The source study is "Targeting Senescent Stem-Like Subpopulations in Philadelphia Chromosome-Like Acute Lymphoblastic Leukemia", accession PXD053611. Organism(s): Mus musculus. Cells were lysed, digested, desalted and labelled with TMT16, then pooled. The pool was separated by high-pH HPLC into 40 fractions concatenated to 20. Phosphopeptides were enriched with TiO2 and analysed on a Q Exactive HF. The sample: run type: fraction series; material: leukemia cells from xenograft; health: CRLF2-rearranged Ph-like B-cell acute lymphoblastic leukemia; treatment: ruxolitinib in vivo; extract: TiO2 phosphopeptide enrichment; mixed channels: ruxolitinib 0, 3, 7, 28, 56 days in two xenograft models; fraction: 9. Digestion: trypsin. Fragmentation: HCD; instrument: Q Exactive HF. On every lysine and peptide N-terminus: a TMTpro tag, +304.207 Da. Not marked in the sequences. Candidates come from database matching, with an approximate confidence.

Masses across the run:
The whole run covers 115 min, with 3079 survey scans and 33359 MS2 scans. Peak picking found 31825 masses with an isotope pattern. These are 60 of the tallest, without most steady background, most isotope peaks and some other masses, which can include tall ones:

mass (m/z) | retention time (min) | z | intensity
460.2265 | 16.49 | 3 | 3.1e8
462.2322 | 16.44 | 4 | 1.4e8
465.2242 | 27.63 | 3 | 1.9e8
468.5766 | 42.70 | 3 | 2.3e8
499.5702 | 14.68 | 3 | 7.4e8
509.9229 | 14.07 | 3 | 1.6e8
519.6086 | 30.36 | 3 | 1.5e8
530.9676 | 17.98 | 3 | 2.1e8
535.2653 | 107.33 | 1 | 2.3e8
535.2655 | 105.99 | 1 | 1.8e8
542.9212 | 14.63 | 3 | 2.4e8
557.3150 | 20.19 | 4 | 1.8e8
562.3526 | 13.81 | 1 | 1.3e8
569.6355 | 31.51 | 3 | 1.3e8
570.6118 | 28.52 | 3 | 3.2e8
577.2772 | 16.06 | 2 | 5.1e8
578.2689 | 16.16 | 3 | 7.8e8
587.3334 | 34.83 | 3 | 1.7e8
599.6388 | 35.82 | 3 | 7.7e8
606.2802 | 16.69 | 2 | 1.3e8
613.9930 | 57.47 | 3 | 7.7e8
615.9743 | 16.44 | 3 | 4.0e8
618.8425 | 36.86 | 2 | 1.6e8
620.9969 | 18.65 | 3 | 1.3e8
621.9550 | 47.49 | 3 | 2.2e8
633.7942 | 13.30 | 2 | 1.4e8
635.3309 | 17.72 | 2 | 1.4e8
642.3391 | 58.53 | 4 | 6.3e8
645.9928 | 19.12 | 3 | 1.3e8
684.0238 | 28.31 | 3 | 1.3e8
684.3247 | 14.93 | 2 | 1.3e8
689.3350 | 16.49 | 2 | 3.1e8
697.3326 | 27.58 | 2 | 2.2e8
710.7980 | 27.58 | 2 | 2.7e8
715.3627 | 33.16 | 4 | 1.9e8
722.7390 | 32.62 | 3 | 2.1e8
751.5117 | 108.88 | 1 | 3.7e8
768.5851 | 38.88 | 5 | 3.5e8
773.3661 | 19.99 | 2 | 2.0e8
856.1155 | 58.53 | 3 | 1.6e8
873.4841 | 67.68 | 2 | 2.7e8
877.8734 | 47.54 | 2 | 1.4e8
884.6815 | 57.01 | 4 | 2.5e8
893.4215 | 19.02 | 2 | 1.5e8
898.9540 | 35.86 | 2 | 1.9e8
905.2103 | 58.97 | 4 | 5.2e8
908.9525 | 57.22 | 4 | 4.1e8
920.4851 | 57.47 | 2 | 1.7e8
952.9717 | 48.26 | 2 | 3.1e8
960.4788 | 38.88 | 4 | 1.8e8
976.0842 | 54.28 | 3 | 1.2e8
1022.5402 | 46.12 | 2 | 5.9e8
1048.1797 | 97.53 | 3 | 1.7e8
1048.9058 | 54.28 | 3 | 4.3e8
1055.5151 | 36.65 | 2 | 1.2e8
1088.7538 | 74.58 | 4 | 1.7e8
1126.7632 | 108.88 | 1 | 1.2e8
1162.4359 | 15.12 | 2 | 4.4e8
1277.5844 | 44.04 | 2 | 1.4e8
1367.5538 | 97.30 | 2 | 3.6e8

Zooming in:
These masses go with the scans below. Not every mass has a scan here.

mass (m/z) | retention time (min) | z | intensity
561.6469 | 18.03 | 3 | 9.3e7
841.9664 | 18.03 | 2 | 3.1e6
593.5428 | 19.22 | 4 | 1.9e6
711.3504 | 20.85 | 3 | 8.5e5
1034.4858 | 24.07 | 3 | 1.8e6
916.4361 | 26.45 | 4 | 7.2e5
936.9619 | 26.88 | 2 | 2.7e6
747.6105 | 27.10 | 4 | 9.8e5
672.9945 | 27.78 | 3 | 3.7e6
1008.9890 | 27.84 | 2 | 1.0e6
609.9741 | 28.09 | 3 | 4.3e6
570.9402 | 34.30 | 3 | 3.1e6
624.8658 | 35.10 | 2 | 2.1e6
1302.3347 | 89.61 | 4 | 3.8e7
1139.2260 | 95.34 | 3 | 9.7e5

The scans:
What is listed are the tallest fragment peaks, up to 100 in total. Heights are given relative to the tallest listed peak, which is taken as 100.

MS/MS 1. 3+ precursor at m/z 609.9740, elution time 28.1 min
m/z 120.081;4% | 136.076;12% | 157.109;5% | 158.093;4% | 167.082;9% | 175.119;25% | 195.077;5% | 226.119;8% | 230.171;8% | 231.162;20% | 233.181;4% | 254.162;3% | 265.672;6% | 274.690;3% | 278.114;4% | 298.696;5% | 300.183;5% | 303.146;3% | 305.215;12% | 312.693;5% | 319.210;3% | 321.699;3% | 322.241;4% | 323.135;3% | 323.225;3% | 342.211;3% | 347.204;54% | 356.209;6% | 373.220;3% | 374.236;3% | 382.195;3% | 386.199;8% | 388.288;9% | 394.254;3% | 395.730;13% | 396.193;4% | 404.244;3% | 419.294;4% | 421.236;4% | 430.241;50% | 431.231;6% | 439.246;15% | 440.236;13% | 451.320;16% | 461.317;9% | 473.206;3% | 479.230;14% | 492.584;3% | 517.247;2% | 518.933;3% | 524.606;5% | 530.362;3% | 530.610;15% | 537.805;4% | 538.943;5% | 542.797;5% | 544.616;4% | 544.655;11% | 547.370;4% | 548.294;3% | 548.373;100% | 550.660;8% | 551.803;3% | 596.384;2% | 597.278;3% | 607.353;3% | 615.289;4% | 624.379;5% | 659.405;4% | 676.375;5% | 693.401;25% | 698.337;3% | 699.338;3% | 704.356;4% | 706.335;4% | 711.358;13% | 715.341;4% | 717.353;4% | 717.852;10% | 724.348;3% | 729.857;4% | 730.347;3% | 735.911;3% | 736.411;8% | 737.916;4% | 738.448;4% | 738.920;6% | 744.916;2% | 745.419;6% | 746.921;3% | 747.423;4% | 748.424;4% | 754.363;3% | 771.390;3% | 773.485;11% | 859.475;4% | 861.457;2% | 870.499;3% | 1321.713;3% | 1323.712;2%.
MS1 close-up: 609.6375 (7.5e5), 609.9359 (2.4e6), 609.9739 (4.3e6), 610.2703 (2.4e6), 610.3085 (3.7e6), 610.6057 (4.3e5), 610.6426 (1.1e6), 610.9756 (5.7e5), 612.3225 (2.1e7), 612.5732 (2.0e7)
Identified fragments: nothing assigned
Proposed peptides: no confident match

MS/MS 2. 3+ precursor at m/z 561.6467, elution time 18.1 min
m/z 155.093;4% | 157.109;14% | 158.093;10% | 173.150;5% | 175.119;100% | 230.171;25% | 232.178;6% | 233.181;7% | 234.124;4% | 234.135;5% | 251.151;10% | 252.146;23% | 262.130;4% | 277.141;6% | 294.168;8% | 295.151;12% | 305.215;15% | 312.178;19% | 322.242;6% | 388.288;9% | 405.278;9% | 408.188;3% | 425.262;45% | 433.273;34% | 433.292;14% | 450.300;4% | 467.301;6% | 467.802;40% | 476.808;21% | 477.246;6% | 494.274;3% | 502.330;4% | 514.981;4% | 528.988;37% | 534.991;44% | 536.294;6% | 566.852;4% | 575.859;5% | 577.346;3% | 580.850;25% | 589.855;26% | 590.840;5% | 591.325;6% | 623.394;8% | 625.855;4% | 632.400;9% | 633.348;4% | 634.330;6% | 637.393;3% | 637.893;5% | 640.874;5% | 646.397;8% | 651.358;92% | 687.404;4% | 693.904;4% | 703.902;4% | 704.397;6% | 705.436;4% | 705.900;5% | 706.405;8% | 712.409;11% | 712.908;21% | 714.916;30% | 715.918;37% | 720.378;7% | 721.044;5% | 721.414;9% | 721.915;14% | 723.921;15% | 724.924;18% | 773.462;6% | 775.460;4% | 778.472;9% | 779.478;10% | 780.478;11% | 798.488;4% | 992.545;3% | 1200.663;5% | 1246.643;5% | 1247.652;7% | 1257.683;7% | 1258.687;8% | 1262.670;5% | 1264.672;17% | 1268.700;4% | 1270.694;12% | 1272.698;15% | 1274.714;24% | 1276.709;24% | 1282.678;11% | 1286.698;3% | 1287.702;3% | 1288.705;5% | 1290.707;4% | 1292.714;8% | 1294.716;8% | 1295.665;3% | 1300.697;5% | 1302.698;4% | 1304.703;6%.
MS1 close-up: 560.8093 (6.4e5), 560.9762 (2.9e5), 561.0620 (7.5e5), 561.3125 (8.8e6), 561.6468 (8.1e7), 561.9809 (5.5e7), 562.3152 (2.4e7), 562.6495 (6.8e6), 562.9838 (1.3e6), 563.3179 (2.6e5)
Identified fragments:
y1 +R 175.119
y2 +H 312.178
y3 +I 425.262
y5 +PE 651.358
b1 +Q 433.273
b2^2 +K 433.292
y1-H2O 157.109
y1-NH3 158.093
y2-H2O 294.168
y2-NH3 295.151
y4-H2O 536.294
y5-H2O 633.348
y5-NH3 634.330
y6-H3PO4 720.378
b3-H3PO4^2 467.802
b5-H3PO4^2 580.850
b6-H3PO4^2 637.393
a1 405.278
prec-H3PO4^3 528.988
PEIH internal 477.246
intact tag 305.215
b6-H3PO4^2 M+1 637.893
Proposed peptides:
1. QKS(+79.97)PEIHR | confident, 99%

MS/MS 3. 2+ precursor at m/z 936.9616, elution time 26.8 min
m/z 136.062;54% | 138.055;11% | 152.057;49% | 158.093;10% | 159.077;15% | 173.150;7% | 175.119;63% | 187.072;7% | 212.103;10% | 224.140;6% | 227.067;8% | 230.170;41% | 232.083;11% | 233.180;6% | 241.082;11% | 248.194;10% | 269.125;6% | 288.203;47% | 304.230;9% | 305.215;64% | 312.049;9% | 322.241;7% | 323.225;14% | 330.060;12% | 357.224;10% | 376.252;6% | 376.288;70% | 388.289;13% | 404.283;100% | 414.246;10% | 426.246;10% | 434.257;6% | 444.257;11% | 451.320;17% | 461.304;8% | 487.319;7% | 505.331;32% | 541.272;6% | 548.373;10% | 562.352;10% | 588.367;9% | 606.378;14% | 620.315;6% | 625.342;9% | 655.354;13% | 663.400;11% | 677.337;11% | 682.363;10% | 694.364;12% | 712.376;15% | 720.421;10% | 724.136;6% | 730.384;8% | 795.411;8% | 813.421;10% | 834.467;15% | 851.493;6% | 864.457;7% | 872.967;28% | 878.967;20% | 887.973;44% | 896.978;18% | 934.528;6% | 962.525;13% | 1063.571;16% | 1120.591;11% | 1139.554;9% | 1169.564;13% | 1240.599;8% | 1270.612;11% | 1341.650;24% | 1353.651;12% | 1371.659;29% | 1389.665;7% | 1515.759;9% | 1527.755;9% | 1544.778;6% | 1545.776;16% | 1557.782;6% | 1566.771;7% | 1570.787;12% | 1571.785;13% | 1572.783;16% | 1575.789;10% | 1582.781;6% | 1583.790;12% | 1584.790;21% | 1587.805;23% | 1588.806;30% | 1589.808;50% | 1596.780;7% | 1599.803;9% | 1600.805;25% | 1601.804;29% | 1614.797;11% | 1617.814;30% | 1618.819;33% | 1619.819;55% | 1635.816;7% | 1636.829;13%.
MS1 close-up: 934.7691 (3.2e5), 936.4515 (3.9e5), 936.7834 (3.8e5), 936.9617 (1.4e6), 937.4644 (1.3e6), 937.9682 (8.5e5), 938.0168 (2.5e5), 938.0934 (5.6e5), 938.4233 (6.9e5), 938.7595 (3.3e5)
Identified fragments:
y1 +R 175.119
y2 +I 288.203
b1 +V 404.283
b2 +T 505.331
b3 +T 606.378
b4 +G 663.400
b5 +G 720.421
b6 +N 834.467
b7 +Q 962.525
b8 +T 1063.571
b9 +G 1120.591
y1-NH3 158.093
y3-H3PO4 357.224
y4-H3PO4 444.257
y6-H3PO4 655.354
y7-H3PO4 712.376
y8-H3PO4 813.421
y12-H3PO4 1169.564
y13-H3PO4 1270.612
y14-H3PO4 1371.659
b2-H2O 487.319
b3-H2O 588.367
a1 376.288
a7 934.528
prec-H3PO4^2 887.973
GPN internal 269.125
intact tag 305.215
Proposed peptides:
1. VTTGGNQTGPNSS(+79.97)IR | probable, 95%

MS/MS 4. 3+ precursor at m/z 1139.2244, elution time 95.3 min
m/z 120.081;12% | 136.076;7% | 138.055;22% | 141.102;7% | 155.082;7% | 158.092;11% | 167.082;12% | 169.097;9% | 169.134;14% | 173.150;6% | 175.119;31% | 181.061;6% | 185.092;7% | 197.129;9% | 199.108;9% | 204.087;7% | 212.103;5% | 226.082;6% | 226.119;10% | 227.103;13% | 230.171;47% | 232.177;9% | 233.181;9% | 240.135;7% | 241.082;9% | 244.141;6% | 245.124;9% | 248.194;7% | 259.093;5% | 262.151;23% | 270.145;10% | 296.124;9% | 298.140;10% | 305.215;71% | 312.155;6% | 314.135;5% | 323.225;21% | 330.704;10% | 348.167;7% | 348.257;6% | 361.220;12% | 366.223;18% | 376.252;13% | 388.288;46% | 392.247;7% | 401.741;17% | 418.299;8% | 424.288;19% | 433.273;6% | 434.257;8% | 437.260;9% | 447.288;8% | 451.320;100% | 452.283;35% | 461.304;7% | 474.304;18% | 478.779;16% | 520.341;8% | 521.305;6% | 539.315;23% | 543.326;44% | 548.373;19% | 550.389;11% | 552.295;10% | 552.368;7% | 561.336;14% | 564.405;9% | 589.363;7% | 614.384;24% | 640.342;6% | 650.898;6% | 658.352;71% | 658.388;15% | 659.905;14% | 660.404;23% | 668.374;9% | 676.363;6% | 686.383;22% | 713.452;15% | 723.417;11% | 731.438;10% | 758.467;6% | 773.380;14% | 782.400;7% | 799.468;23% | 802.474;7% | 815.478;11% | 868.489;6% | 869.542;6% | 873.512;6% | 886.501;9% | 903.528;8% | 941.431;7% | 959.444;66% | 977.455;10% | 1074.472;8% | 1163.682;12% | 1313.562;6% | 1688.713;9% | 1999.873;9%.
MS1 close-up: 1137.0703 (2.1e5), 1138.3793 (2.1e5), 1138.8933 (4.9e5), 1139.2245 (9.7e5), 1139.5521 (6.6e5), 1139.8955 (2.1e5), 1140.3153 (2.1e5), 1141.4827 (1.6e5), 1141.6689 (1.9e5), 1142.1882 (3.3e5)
Identified fragments:
y1 +R 175.119
y2 +S 262.151
y3 +V 361.220
y4 +L 474.304
b1 +F 452.283
b2 +S 539.315
b3 +F 686.383
b4 +L 799.468
b5 +S 886.501
b6^2 +K 659.905
b9^2 +PVD 815.478
y1-NH3 158.092
y2-H2O 244.141
y2-NH3 245.124
y5-H3PO4 543.326
y6-H3PO4 658.352
y7-H3PO4 773.380
y9-H3PO4 959.444
y10-H3PO4 1074.472
b2-H2O 521.305
b3-H2O 668.374
b5-H2O 868.489
b6-H2O^2 650.898
a1 424.288
a3 658.388
PVD internal 312.155
F immonium 120.081
intact tag 305.215
b6^2 M+1 660.404
Proposed peptides:
1. FSFLSKPVDENNQQDGEDDS(+79.97)LVSR isolated at M+1 | likely, 70%
2. FSFLSKPVDEN(+0.98)NQQDGEDDS(+79.97)LVSR | unlikely, 10%
3. FSFLSKPVDENN(+0.98)QQDGEDDS(+79.97)LVSR | unlikely, 10%
The 1 Da shift has two readings: isotope or deamidation.

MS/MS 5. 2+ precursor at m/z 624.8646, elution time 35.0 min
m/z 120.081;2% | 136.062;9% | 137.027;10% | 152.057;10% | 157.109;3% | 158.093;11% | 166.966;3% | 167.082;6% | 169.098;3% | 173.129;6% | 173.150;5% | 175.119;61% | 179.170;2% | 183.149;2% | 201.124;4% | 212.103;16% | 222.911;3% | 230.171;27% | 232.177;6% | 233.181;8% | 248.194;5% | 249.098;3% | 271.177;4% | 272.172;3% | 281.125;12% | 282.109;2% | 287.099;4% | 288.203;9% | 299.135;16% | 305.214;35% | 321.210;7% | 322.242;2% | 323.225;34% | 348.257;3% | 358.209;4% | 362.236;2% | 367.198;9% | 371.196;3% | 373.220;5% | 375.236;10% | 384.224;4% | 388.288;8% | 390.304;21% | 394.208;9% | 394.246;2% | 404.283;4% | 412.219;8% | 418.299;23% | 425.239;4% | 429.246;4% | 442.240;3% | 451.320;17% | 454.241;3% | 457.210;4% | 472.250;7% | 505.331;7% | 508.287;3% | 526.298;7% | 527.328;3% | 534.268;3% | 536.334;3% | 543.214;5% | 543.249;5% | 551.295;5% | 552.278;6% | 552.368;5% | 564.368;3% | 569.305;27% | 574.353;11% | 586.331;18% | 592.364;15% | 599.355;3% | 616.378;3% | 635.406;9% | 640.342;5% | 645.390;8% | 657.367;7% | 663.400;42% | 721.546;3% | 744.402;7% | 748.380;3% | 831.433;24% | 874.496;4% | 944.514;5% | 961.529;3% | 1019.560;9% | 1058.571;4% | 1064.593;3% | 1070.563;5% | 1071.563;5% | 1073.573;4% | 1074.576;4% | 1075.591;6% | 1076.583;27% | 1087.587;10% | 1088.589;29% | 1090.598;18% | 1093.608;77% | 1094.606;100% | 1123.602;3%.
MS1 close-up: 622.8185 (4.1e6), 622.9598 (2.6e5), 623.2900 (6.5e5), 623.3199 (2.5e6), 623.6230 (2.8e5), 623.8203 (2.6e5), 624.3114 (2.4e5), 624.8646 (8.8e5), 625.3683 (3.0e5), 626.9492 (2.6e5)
Identified fragments:
y1 +R 175.119
y2 +L 288.203
y3 +S 375.236
y5 +PN 586.331
y6 +A 657.367
y7 +S 744.402
y8 +S 831.433
b1 +I 418.299
b2 +S 505.331
b3 +S 592.364
b4 +A 663.400
b6 +PN 874.496
b7 +S 961.529
y1-H2O 157.109
y1-NH3 158.093
y2-NH3 271.177
y3-NH3 358.209
y4-NH3 472.250
y5-NH3 569.305
y6-NH3 640.342
b3-H2O 574.353
b4-H2O 645.390
a1 390.304
a3 564.368
a4 635.406
PNS-H2O internal 281.125
PNS internal 299.135
PNSL internal 412.219
intact tag 305.214
Proposed peptides:
1. ISSAPNSLR | confident, 99%

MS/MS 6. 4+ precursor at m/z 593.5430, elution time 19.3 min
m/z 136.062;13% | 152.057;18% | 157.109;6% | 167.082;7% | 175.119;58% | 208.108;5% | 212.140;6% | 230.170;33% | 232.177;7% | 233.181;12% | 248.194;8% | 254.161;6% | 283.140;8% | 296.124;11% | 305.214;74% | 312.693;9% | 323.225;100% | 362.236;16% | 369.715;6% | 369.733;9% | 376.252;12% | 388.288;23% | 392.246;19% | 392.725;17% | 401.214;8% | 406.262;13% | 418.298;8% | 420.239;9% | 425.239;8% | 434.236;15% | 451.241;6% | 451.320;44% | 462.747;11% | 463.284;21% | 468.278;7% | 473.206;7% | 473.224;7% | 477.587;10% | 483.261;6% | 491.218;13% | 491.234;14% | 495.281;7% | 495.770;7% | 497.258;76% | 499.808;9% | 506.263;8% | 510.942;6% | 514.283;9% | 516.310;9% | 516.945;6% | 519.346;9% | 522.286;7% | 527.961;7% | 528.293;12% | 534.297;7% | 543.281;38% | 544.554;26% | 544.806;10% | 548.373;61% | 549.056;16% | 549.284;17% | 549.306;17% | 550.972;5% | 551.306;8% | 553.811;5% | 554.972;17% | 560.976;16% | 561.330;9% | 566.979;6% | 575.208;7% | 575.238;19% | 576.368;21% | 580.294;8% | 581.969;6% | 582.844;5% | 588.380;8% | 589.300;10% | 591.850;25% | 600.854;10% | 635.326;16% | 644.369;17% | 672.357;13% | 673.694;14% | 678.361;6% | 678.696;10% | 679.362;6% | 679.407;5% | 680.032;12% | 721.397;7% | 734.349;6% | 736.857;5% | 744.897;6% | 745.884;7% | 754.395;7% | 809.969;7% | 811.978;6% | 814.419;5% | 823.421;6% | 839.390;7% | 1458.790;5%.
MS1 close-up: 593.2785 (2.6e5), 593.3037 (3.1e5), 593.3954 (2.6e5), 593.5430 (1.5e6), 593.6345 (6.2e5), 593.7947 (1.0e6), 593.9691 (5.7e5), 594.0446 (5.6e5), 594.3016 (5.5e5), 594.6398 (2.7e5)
Identified fragments:
y1 +K 451.320
y2 +P 548.373
b1 +Y 468.278
b2^2 +R 312.693
b3^2 +N 369.715
b4^2 +E 434.236
b5^2 +G 462.747
y6-H3PO4^2 499.808
y8-H3PO4^2 591.850
b3-NH3 721.397
b6-H3PO4^2 497.258
b8-H3PO4^2 589.300
intact tag 305.214
Proposed peptides:
1. YRNEGS(+79.97)PSPRQS(+79.97)PK | probable, 90%

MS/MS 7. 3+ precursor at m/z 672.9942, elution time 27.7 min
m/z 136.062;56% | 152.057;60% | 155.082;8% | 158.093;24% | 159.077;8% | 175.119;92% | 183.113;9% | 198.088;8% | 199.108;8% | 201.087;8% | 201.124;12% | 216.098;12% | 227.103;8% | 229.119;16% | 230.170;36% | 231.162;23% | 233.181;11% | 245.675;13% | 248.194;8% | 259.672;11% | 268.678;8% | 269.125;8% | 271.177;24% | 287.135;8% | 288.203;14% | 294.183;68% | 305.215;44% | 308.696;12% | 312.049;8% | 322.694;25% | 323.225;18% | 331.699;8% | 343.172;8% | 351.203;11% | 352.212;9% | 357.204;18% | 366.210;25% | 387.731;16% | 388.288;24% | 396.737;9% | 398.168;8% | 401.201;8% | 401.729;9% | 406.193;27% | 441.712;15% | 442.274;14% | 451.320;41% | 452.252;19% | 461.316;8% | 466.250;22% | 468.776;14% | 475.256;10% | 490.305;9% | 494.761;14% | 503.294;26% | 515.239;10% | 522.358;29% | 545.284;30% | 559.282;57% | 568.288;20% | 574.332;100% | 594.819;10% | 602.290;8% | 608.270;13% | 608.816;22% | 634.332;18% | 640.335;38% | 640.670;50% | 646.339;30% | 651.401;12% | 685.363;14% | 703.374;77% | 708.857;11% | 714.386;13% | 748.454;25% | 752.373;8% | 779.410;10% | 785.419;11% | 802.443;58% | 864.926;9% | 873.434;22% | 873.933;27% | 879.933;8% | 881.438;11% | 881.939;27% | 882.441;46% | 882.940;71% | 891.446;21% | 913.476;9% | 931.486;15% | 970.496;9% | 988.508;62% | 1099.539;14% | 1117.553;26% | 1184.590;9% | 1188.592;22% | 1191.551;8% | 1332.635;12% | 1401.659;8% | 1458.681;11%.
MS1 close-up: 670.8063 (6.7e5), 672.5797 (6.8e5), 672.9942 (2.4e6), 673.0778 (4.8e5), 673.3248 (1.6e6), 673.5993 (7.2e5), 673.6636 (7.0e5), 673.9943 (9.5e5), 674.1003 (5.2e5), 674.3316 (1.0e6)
Identified fragments:
y1 +R 175.119
y2 +L 288.203
y4 +SQ 503.294
y5 +A 574.332
y6 +E 703.374
y7 +V 802.443
y7^2 401.729
y8 +E 931.486
y8^2 466.250
y9 +G 988.508
y9^2 494.761
y10 +E 1117.553
y10^2 559.282
y11 +A 1188.592
y13 +GS 1332.635
b1 +R 461.316
b1^2 231.162
b2^2 +G 259.672
b3^2 +S(+79.97) 343.172
b7^2 515.239
b9^2 +GE 608.270
y1-NH3 158.093
y2-NH3 271.177
y6-H2O 685.363
y7-NH3 785.419
y8-H2O 913.476
y9-H2O 970.496
y10-H2O 1099.539
y14-H3PO4 1401.659
y15-H3PO4 1458.681
b3-H3PO4^2 294.183
b4-H3PO4^2 322.694
b5-H3PO4^2 366.210
b5-H2O^2 406.193
b6-H2O^2 441.712
b10-H3PO4^2 608.816
b12-H3PO4^2 708.857
b13-H3PO4^2 752.373
prec-H3PO4^3 640.335
SA internal 159.077
SQ-H2O internal 198.088
AE internal 201.087
EV-CO internal 201.124
SQ internal 216.098
EV internal 229.119
ASQ-H2O internal 269.125
ASQ internal 287.135
intact tag 305.215
prec-H3PO4^3 M+1 640.670
Proposed peptides:
1. RGS(+79.97)GSAEGEVEASQLR | confident, 99%

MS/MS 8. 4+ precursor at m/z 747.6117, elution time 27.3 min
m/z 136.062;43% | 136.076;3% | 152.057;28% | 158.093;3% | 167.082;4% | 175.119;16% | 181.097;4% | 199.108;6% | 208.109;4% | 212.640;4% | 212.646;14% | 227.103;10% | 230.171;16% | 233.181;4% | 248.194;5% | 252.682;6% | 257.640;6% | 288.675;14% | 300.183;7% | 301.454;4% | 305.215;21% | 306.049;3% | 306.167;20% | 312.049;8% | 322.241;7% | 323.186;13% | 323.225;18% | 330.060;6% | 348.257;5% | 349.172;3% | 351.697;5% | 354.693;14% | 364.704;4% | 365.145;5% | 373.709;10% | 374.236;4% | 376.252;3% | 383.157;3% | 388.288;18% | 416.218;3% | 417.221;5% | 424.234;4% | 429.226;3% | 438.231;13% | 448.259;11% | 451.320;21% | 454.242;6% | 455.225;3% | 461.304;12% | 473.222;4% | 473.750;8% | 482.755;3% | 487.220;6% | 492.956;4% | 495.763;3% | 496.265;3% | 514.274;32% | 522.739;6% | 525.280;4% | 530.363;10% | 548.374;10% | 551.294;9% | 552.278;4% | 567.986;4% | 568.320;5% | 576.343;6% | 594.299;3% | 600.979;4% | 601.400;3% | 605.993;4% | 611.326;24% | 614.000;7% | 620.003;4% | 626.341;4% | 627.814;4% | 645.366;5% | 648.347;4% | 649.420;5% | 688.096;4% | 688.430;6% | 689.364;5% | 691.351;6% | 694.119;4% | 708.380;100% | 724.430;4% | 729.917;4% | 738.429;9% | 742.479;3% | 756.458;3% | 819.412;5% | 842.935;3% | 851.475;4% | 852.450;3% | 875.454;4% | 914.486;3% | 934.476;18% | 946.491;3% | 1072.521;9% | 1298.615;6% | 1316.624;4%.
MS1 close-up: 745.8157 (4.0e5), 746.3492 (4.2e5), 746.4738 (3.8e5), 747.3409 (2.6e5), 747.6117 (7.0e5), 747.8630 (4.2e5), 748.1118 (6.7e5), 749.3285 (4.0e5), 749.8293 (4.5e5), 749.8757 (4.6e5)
Identified fragments:
y1 +R 175.119
y4 +GQG 417.221
y5 +P 514.274
y5^2 257.640
y6 +P 611.326
y6^2 306.167
y7 +P 708.380
y7^2 354.693
y9 +PE 934.476
y17^2 1072.521
b2 +RD 576.343
b2^2 288.675
b5^2 +S(+79.97)TE 487.220
b6^2 +A 522.739
b8^3 +PK 525.280
y1-NH3 158.093
y6-NH3 594.299
y7-NH3 691.351
y8-H2O 819.412
y13-H3PO4 1316.624
b3-H3PO4 645.366
b3-H3PO4^2 323.186
b4-H3PO4^2 373.709
b5-H3PO4 875.454
b5-H3PO4^2 438.231
b6-H3PO4 946.491
b6-H3PO4^2 473.750
b8-H3PO4^2 738.429
b10-H3PO4^2 851.475
PE-CO internal 199.108
PE internal 227.103
PK internal 530.363
APK internal 601.400
PKPE internal 756.458
intact tag 305.215
Proposed peptides:
1. RDS(+79.97)TEAPKPESS(+79.97)PEPPPGQGR | likely, 75%
2. RDS(+79.97)TEAPKPES(+79.97)SPEPPPGQGR | unlikely, 20%
The peaks do not settle the modification site.

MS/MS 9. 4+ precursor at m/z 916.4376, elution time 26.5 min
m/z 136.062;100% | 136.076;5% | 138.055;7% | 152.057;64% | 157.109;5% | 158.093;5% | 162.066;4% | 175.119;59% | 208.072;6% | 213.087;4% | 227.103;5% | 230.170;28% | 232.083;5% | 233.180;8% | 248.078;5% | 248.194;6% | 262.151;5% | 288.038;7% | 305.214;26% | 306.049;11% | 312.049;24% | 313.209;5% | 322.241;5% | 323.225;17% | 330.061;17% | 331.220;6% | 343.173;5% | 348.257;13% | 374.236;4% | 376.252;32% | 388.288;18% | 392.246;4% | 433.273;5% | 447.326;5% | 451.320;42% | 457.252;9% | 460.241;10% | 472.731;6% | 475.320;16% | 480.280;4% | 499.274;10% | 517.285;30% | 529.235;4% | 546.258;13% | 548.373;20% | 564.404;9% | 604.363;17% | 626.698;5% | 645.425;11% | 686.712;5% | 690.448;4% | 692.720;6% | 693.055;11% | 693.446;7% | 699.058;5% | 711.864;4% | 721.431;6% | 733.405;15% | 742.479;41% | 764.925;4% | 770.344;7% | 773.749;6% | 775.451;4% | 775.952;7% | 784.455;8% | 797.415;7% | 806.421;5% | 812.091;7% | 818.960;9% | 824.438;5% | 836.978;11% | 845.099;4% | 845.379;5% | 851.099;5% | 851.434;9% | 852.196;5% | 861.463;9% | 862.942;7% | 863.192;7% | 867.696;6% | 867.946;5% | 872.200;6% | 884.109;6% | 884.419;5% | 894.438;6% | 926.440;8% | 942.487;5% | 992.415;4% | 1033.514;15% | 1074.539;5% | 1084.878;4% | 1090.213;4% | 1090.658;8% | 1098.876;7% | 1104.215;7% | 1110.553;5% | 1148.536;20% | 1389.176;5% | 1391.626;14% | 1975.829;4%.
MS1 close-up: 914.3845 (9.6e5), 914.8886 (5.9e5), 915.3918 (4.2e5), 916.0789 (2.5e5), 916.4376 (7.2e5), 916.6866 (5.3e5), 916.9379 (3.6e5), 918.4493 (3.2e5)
Identified fragments:
y1 +R 175.119
y2 +R 331.220
y4 +GE 517.285
y9^2 472.731
b1 +A 376.252
b2 +V 475.320
b3 +E 604.363
b4 +E 733.405
b5 +Q 861.463
b7 +GD 1033.514
b8 +D 1148.536
b10 +QD 1391.626
y1-H2O 157.109
y1-NH3 158.093
y2-H2O 313.209
y4-H2O 499.274
y9-H2O 926.440
a1 348.257
a2 447.326
GER internal 343.173
intact tag 305.214
Proposed peptides:
1. AVEEQGDDQDS(+79.97)EKS(+79.97)KPAGSDGERR | possible, 50%
2. AVEEQGDDQDSEKS(+79.97)KPAGS(+79.97)DGERR | unlikely, 30%
3. AVEEQGDDQDS(+79.97)EKSKPAGS(+79.97)DGERR | unlikely, 20%
The peaks do not settle the modification site.

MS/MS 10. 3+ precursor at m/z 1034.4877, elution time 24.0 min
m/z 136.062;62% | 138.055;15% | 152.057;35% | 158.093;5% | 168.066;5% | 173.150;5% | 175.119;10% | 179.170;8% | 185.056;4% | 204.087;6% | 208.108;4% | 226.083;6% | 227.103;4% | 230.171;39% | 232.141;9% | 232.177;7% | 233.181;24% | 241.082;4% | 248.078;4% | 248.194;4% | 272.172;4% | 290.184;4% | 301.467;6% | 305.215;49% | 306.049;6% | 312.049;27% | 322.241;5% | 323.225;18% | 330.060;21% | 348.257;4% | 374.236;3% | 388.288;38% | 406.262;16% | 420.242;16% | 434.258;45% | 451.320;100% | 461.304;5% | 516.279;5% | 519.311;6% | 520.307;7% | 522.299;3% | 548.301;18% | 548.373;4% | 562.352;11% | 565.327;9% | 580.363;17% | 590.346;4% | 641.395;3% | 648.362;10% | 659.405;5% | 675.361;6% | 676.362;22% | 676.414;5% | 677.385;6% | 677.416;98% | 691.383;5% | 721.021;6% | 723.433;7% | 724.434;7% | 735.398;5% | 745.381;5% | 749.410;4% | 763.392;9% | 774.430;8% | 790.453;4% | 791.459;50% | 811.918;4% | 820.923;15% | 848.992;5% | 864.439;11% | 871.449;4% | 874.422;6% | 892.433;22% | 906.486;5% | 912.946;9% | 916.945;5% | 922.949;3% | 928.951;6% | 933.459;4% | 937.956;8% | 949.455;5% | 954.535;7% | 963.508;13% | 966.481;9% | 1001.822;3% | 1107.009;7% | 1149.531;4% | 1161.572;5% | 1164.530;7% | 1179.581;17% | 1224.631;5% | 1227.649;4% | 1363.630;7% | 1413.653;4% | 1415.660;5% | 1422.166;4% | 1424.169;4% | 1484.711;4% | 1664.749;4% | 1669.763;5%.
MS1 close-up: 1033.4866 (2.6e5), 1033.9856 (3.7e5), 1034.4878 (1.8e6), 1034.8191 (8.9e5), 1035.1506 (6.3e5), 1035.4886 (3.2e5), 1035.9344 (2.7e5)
Identified fragments:
y1 +K 451.320
y2 +E 580.363
y3 +P 677.416
y4 +N 791.459
y5 +D 906.486
y6 +G 963.508
y8 +SE 1179.581
b1 +E 434.258
b2 +N 548.301
b3 +Q 676.362
b4 +S 763.392
b5 +E 892.433
b6 +G 949.455
b7^2 +K 691.383
b10^2 +GSD 820.923
y2-H2O 562.352
y3-H2O 659.405
y4-NH3 774.430
y8-H2O 1161.572
y10-H3PO4 1363.630
b4-H2O 745.381
b5-H2O 874.422
b10-H2O^2 811.918
b12-H3PO4^2 912.946
b16-H3PO4^2 1107.009
a1 406.262
a2 520.307
a3 648.362
a4 735.398
a5 864.439
prec-H3PO4^3 1001.822
PE internal 227.103
intact tag 305.215
Proposed peptides:
1. ENQSEGKGSDS(+79.97)DSEGDNPEK | likely, 70%
2. ENQSEGKGS(+79.97)DSDSEGDNPEK | unlikely, 15%
3. ENQSEGKGSDSDS(+79.97)EGDNPEK | unlikely, 10%
The peaks do not settle the modification site.

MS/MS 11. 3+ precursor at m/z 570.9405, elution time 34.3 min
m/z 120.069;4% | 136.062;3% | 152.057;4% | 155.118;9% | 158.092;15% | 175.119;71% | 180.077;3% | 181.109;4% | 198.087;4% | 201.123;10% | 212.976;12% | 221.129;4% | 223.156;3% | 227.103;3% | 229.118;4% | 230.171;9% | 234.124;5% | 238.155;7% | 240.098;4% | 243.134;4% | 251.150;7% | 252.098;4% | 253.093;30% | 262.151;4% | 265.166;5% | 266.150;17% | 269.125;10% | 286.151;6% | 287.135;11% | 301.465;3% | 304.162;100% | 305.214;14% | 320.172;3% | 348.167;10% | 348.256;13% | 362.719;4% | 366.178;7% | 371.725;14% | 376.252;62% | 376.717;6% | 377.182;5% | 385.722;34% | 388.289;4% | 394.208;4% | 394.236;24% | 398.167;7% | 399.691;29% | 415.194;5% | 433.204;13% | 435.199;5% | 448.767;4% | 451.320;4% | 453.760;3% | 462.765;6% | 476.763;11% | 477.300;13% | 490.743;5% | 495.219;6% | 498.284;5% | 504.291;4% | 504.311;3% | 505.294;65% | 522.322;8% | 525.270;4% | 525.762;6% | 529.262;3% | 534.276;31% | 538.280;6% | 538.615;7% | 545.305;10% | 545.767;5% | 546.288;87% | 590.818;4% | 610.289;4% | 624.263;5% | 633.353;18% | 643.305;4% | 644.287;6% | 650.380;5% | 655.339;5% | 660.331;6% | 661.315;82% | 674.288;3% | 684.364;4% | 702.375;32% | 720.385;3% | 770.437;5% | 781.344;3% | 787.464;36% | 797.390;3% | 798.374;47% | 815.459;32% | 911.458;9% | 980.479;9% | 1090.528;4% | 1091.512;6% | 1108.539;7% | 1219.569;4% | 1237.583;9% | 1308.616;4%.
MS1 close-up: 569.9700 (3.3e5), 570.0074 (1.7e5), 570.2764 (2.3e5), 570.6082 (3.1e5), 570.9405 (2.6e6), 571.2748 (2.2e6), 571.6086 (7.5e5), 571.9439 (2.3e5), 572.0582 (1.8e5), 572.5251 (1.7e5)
Identified fragments:
y1 +R 175.119
y2 +E 304.162
y4 +LQ 545.305
y5 +D 660.331
y6 +H 797.390
b1 +A 376.252
b2 +E 505.294
b3 +Q 633.353
y1-NH3 158.092
y2-H2O 286.151
y2-NH3 287.135
y3-NH3 415.194
y5-NH3 643.305
b4-H3PO4 702.375
b5-H3PO4 815.459
b6-H3PO4^2 476.763
b7-H3PO4^2 534.276
b8-H3PO4^2 590.818
a1 348.256
a2 477.300
LHD internal 366.178
intact tag 305.214
Proposed peptides:
1. AEQS(+79.97)LHDLQER isolated at M+1 | probable, 90%

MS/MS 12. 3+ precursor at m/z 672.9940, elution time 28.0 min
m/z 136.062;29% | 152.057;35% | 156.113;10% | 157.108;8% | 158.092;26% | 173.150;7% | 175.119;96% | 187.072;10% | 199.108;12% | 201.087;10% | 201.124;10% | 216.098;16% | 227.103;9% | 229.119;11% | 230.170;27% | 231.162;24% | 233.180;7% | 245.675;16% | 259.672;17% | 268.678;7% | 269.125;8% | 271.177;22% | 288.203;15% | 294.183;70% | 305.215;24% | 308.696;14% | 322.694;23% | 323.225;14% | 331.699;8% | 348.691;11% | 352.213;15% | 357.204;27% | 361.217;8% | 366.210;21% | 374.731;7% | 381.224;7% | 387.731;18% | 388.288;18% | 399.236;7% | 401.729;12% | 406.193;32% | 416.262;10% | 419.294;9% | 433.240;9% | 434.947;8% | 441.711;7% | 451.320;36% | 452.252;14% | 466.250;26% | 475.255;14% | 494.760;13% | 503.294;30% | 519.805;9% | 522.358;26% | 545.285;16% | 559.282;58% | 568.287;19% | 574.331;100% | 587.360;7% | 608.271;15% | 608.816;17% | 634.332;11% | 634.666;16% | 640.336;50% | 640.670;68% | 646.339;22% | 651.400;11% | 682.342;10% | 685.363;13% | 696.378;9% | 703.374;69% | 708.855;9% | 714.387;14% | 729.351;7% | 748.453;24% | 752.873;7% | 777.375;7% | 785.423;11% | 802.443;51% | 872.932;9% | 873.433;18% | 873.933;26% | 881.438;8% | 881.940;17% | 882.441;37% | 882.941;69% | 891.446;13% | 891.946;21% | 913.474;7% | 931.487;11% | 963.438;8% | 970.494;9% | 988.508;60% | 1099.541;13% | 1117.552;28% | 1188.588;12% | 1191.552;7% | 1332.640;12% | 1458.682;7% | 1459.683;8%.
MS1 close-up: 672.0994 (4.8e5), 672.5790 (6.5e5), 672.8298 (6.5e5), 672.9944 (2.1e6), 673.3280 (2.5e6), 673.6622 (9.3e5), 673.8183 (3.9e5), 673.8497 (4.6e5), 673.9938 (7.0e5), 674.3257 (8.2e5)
Same precursor as scan 7 and at about the same time. Shared peaks include that scan's y8, y8^2, y9, y9^2, y10, y10^2, y11 and y13.
Identified fragments:
y1 +R 175.119
y2 +L 288.203
y3 +Q 416.262
y4 +S 503.294
y5 +A 574.331
y6 +E 703.374
y7 +V 802.443
y7^2 401.729
y8 +E 931.487
y8^2 466.250
y9 +G 988.508
y9^2 494.760
y10 +E 1117.552
y10^2 559.282
y11 +A 1188.588
y13 +GS 1332.640
b1^2 +R 231.162
b2^2 +G 259.672
b9^2 608.271
y1-H2O 157.108
y1-NH3 158.092
y2-NH3 271.177
y3-NH3 399.236
y6-H2O 685.363
y7-NH3 785.423
y8-H2O 913.474
y9-H2O 970.494
y10-H2O 1099.541
y15-H3PO4 1458.682
b3-H3PO4 587.360
b3-H3PO4^2 294.183
b4-H3PO4^2 322.694
b5-H3PO4^2 366.210
b5-H2O^2 406.193
b6-H2O^2 441.711
b10-H3PO4^2 608.816
b12-H3PO4^2 708.855
prec-H3PO4^3 640.336
EG internal 187.072
AE internal 201.087
EV-CO internal 201.124
SQ internal 216.098
EV internal 229.119
intact tag 305.215
prec-H3PO4^3 M+1 640.670
y15-H3PO4 M+1 1459.683
Proposed peptides:
1. RGS(+79.97)GSAEGEVEASQLR | confident, 98%

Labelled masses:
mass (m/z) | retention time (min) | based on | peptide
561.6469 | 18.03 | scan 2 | QKS(+79.97)PEIHR
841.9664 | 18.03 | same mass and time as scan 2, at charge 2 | QKS(+79.97)PEIHR
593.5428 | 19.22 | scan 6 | YRNEGS(+79.97)PSPRQS(+79.97)PK
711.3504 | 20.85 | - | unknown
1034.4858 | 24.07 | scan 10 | ENQSEGKGSDS(+79.97)DSEGDNPEK (site uncertain)
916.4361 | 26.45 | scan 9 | AVEEQGDDQDS(+79.97)EKS(+79.97)KPAGSDGERR (site uncertain)
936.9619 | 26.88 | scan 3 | VTTGGNQTGPNSS(+79.97)IR
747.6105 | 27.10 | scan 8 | RDS(+79.97)TEAPKPESS(+79.97)PEPPPGQGR (site uncertain)
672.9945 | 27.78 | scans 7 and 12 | RGS(+79.97)GSAEGEVEASQLR
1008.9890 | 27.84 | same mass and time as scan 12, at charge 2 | RGS(+79.97)GSAEGEVEASQLR
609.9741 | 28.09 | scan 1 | unknown
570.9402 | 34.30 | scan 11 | AEQS(+79.97)LHDLQER isolated at M+1
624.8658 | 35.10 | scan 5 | ISSAPNSLR
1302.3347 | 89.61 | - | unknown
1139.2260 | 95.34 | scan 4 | FSFLSKPVDENNQQDGEDDS(+79.97)LVSR isolated at M+1 (uncertain)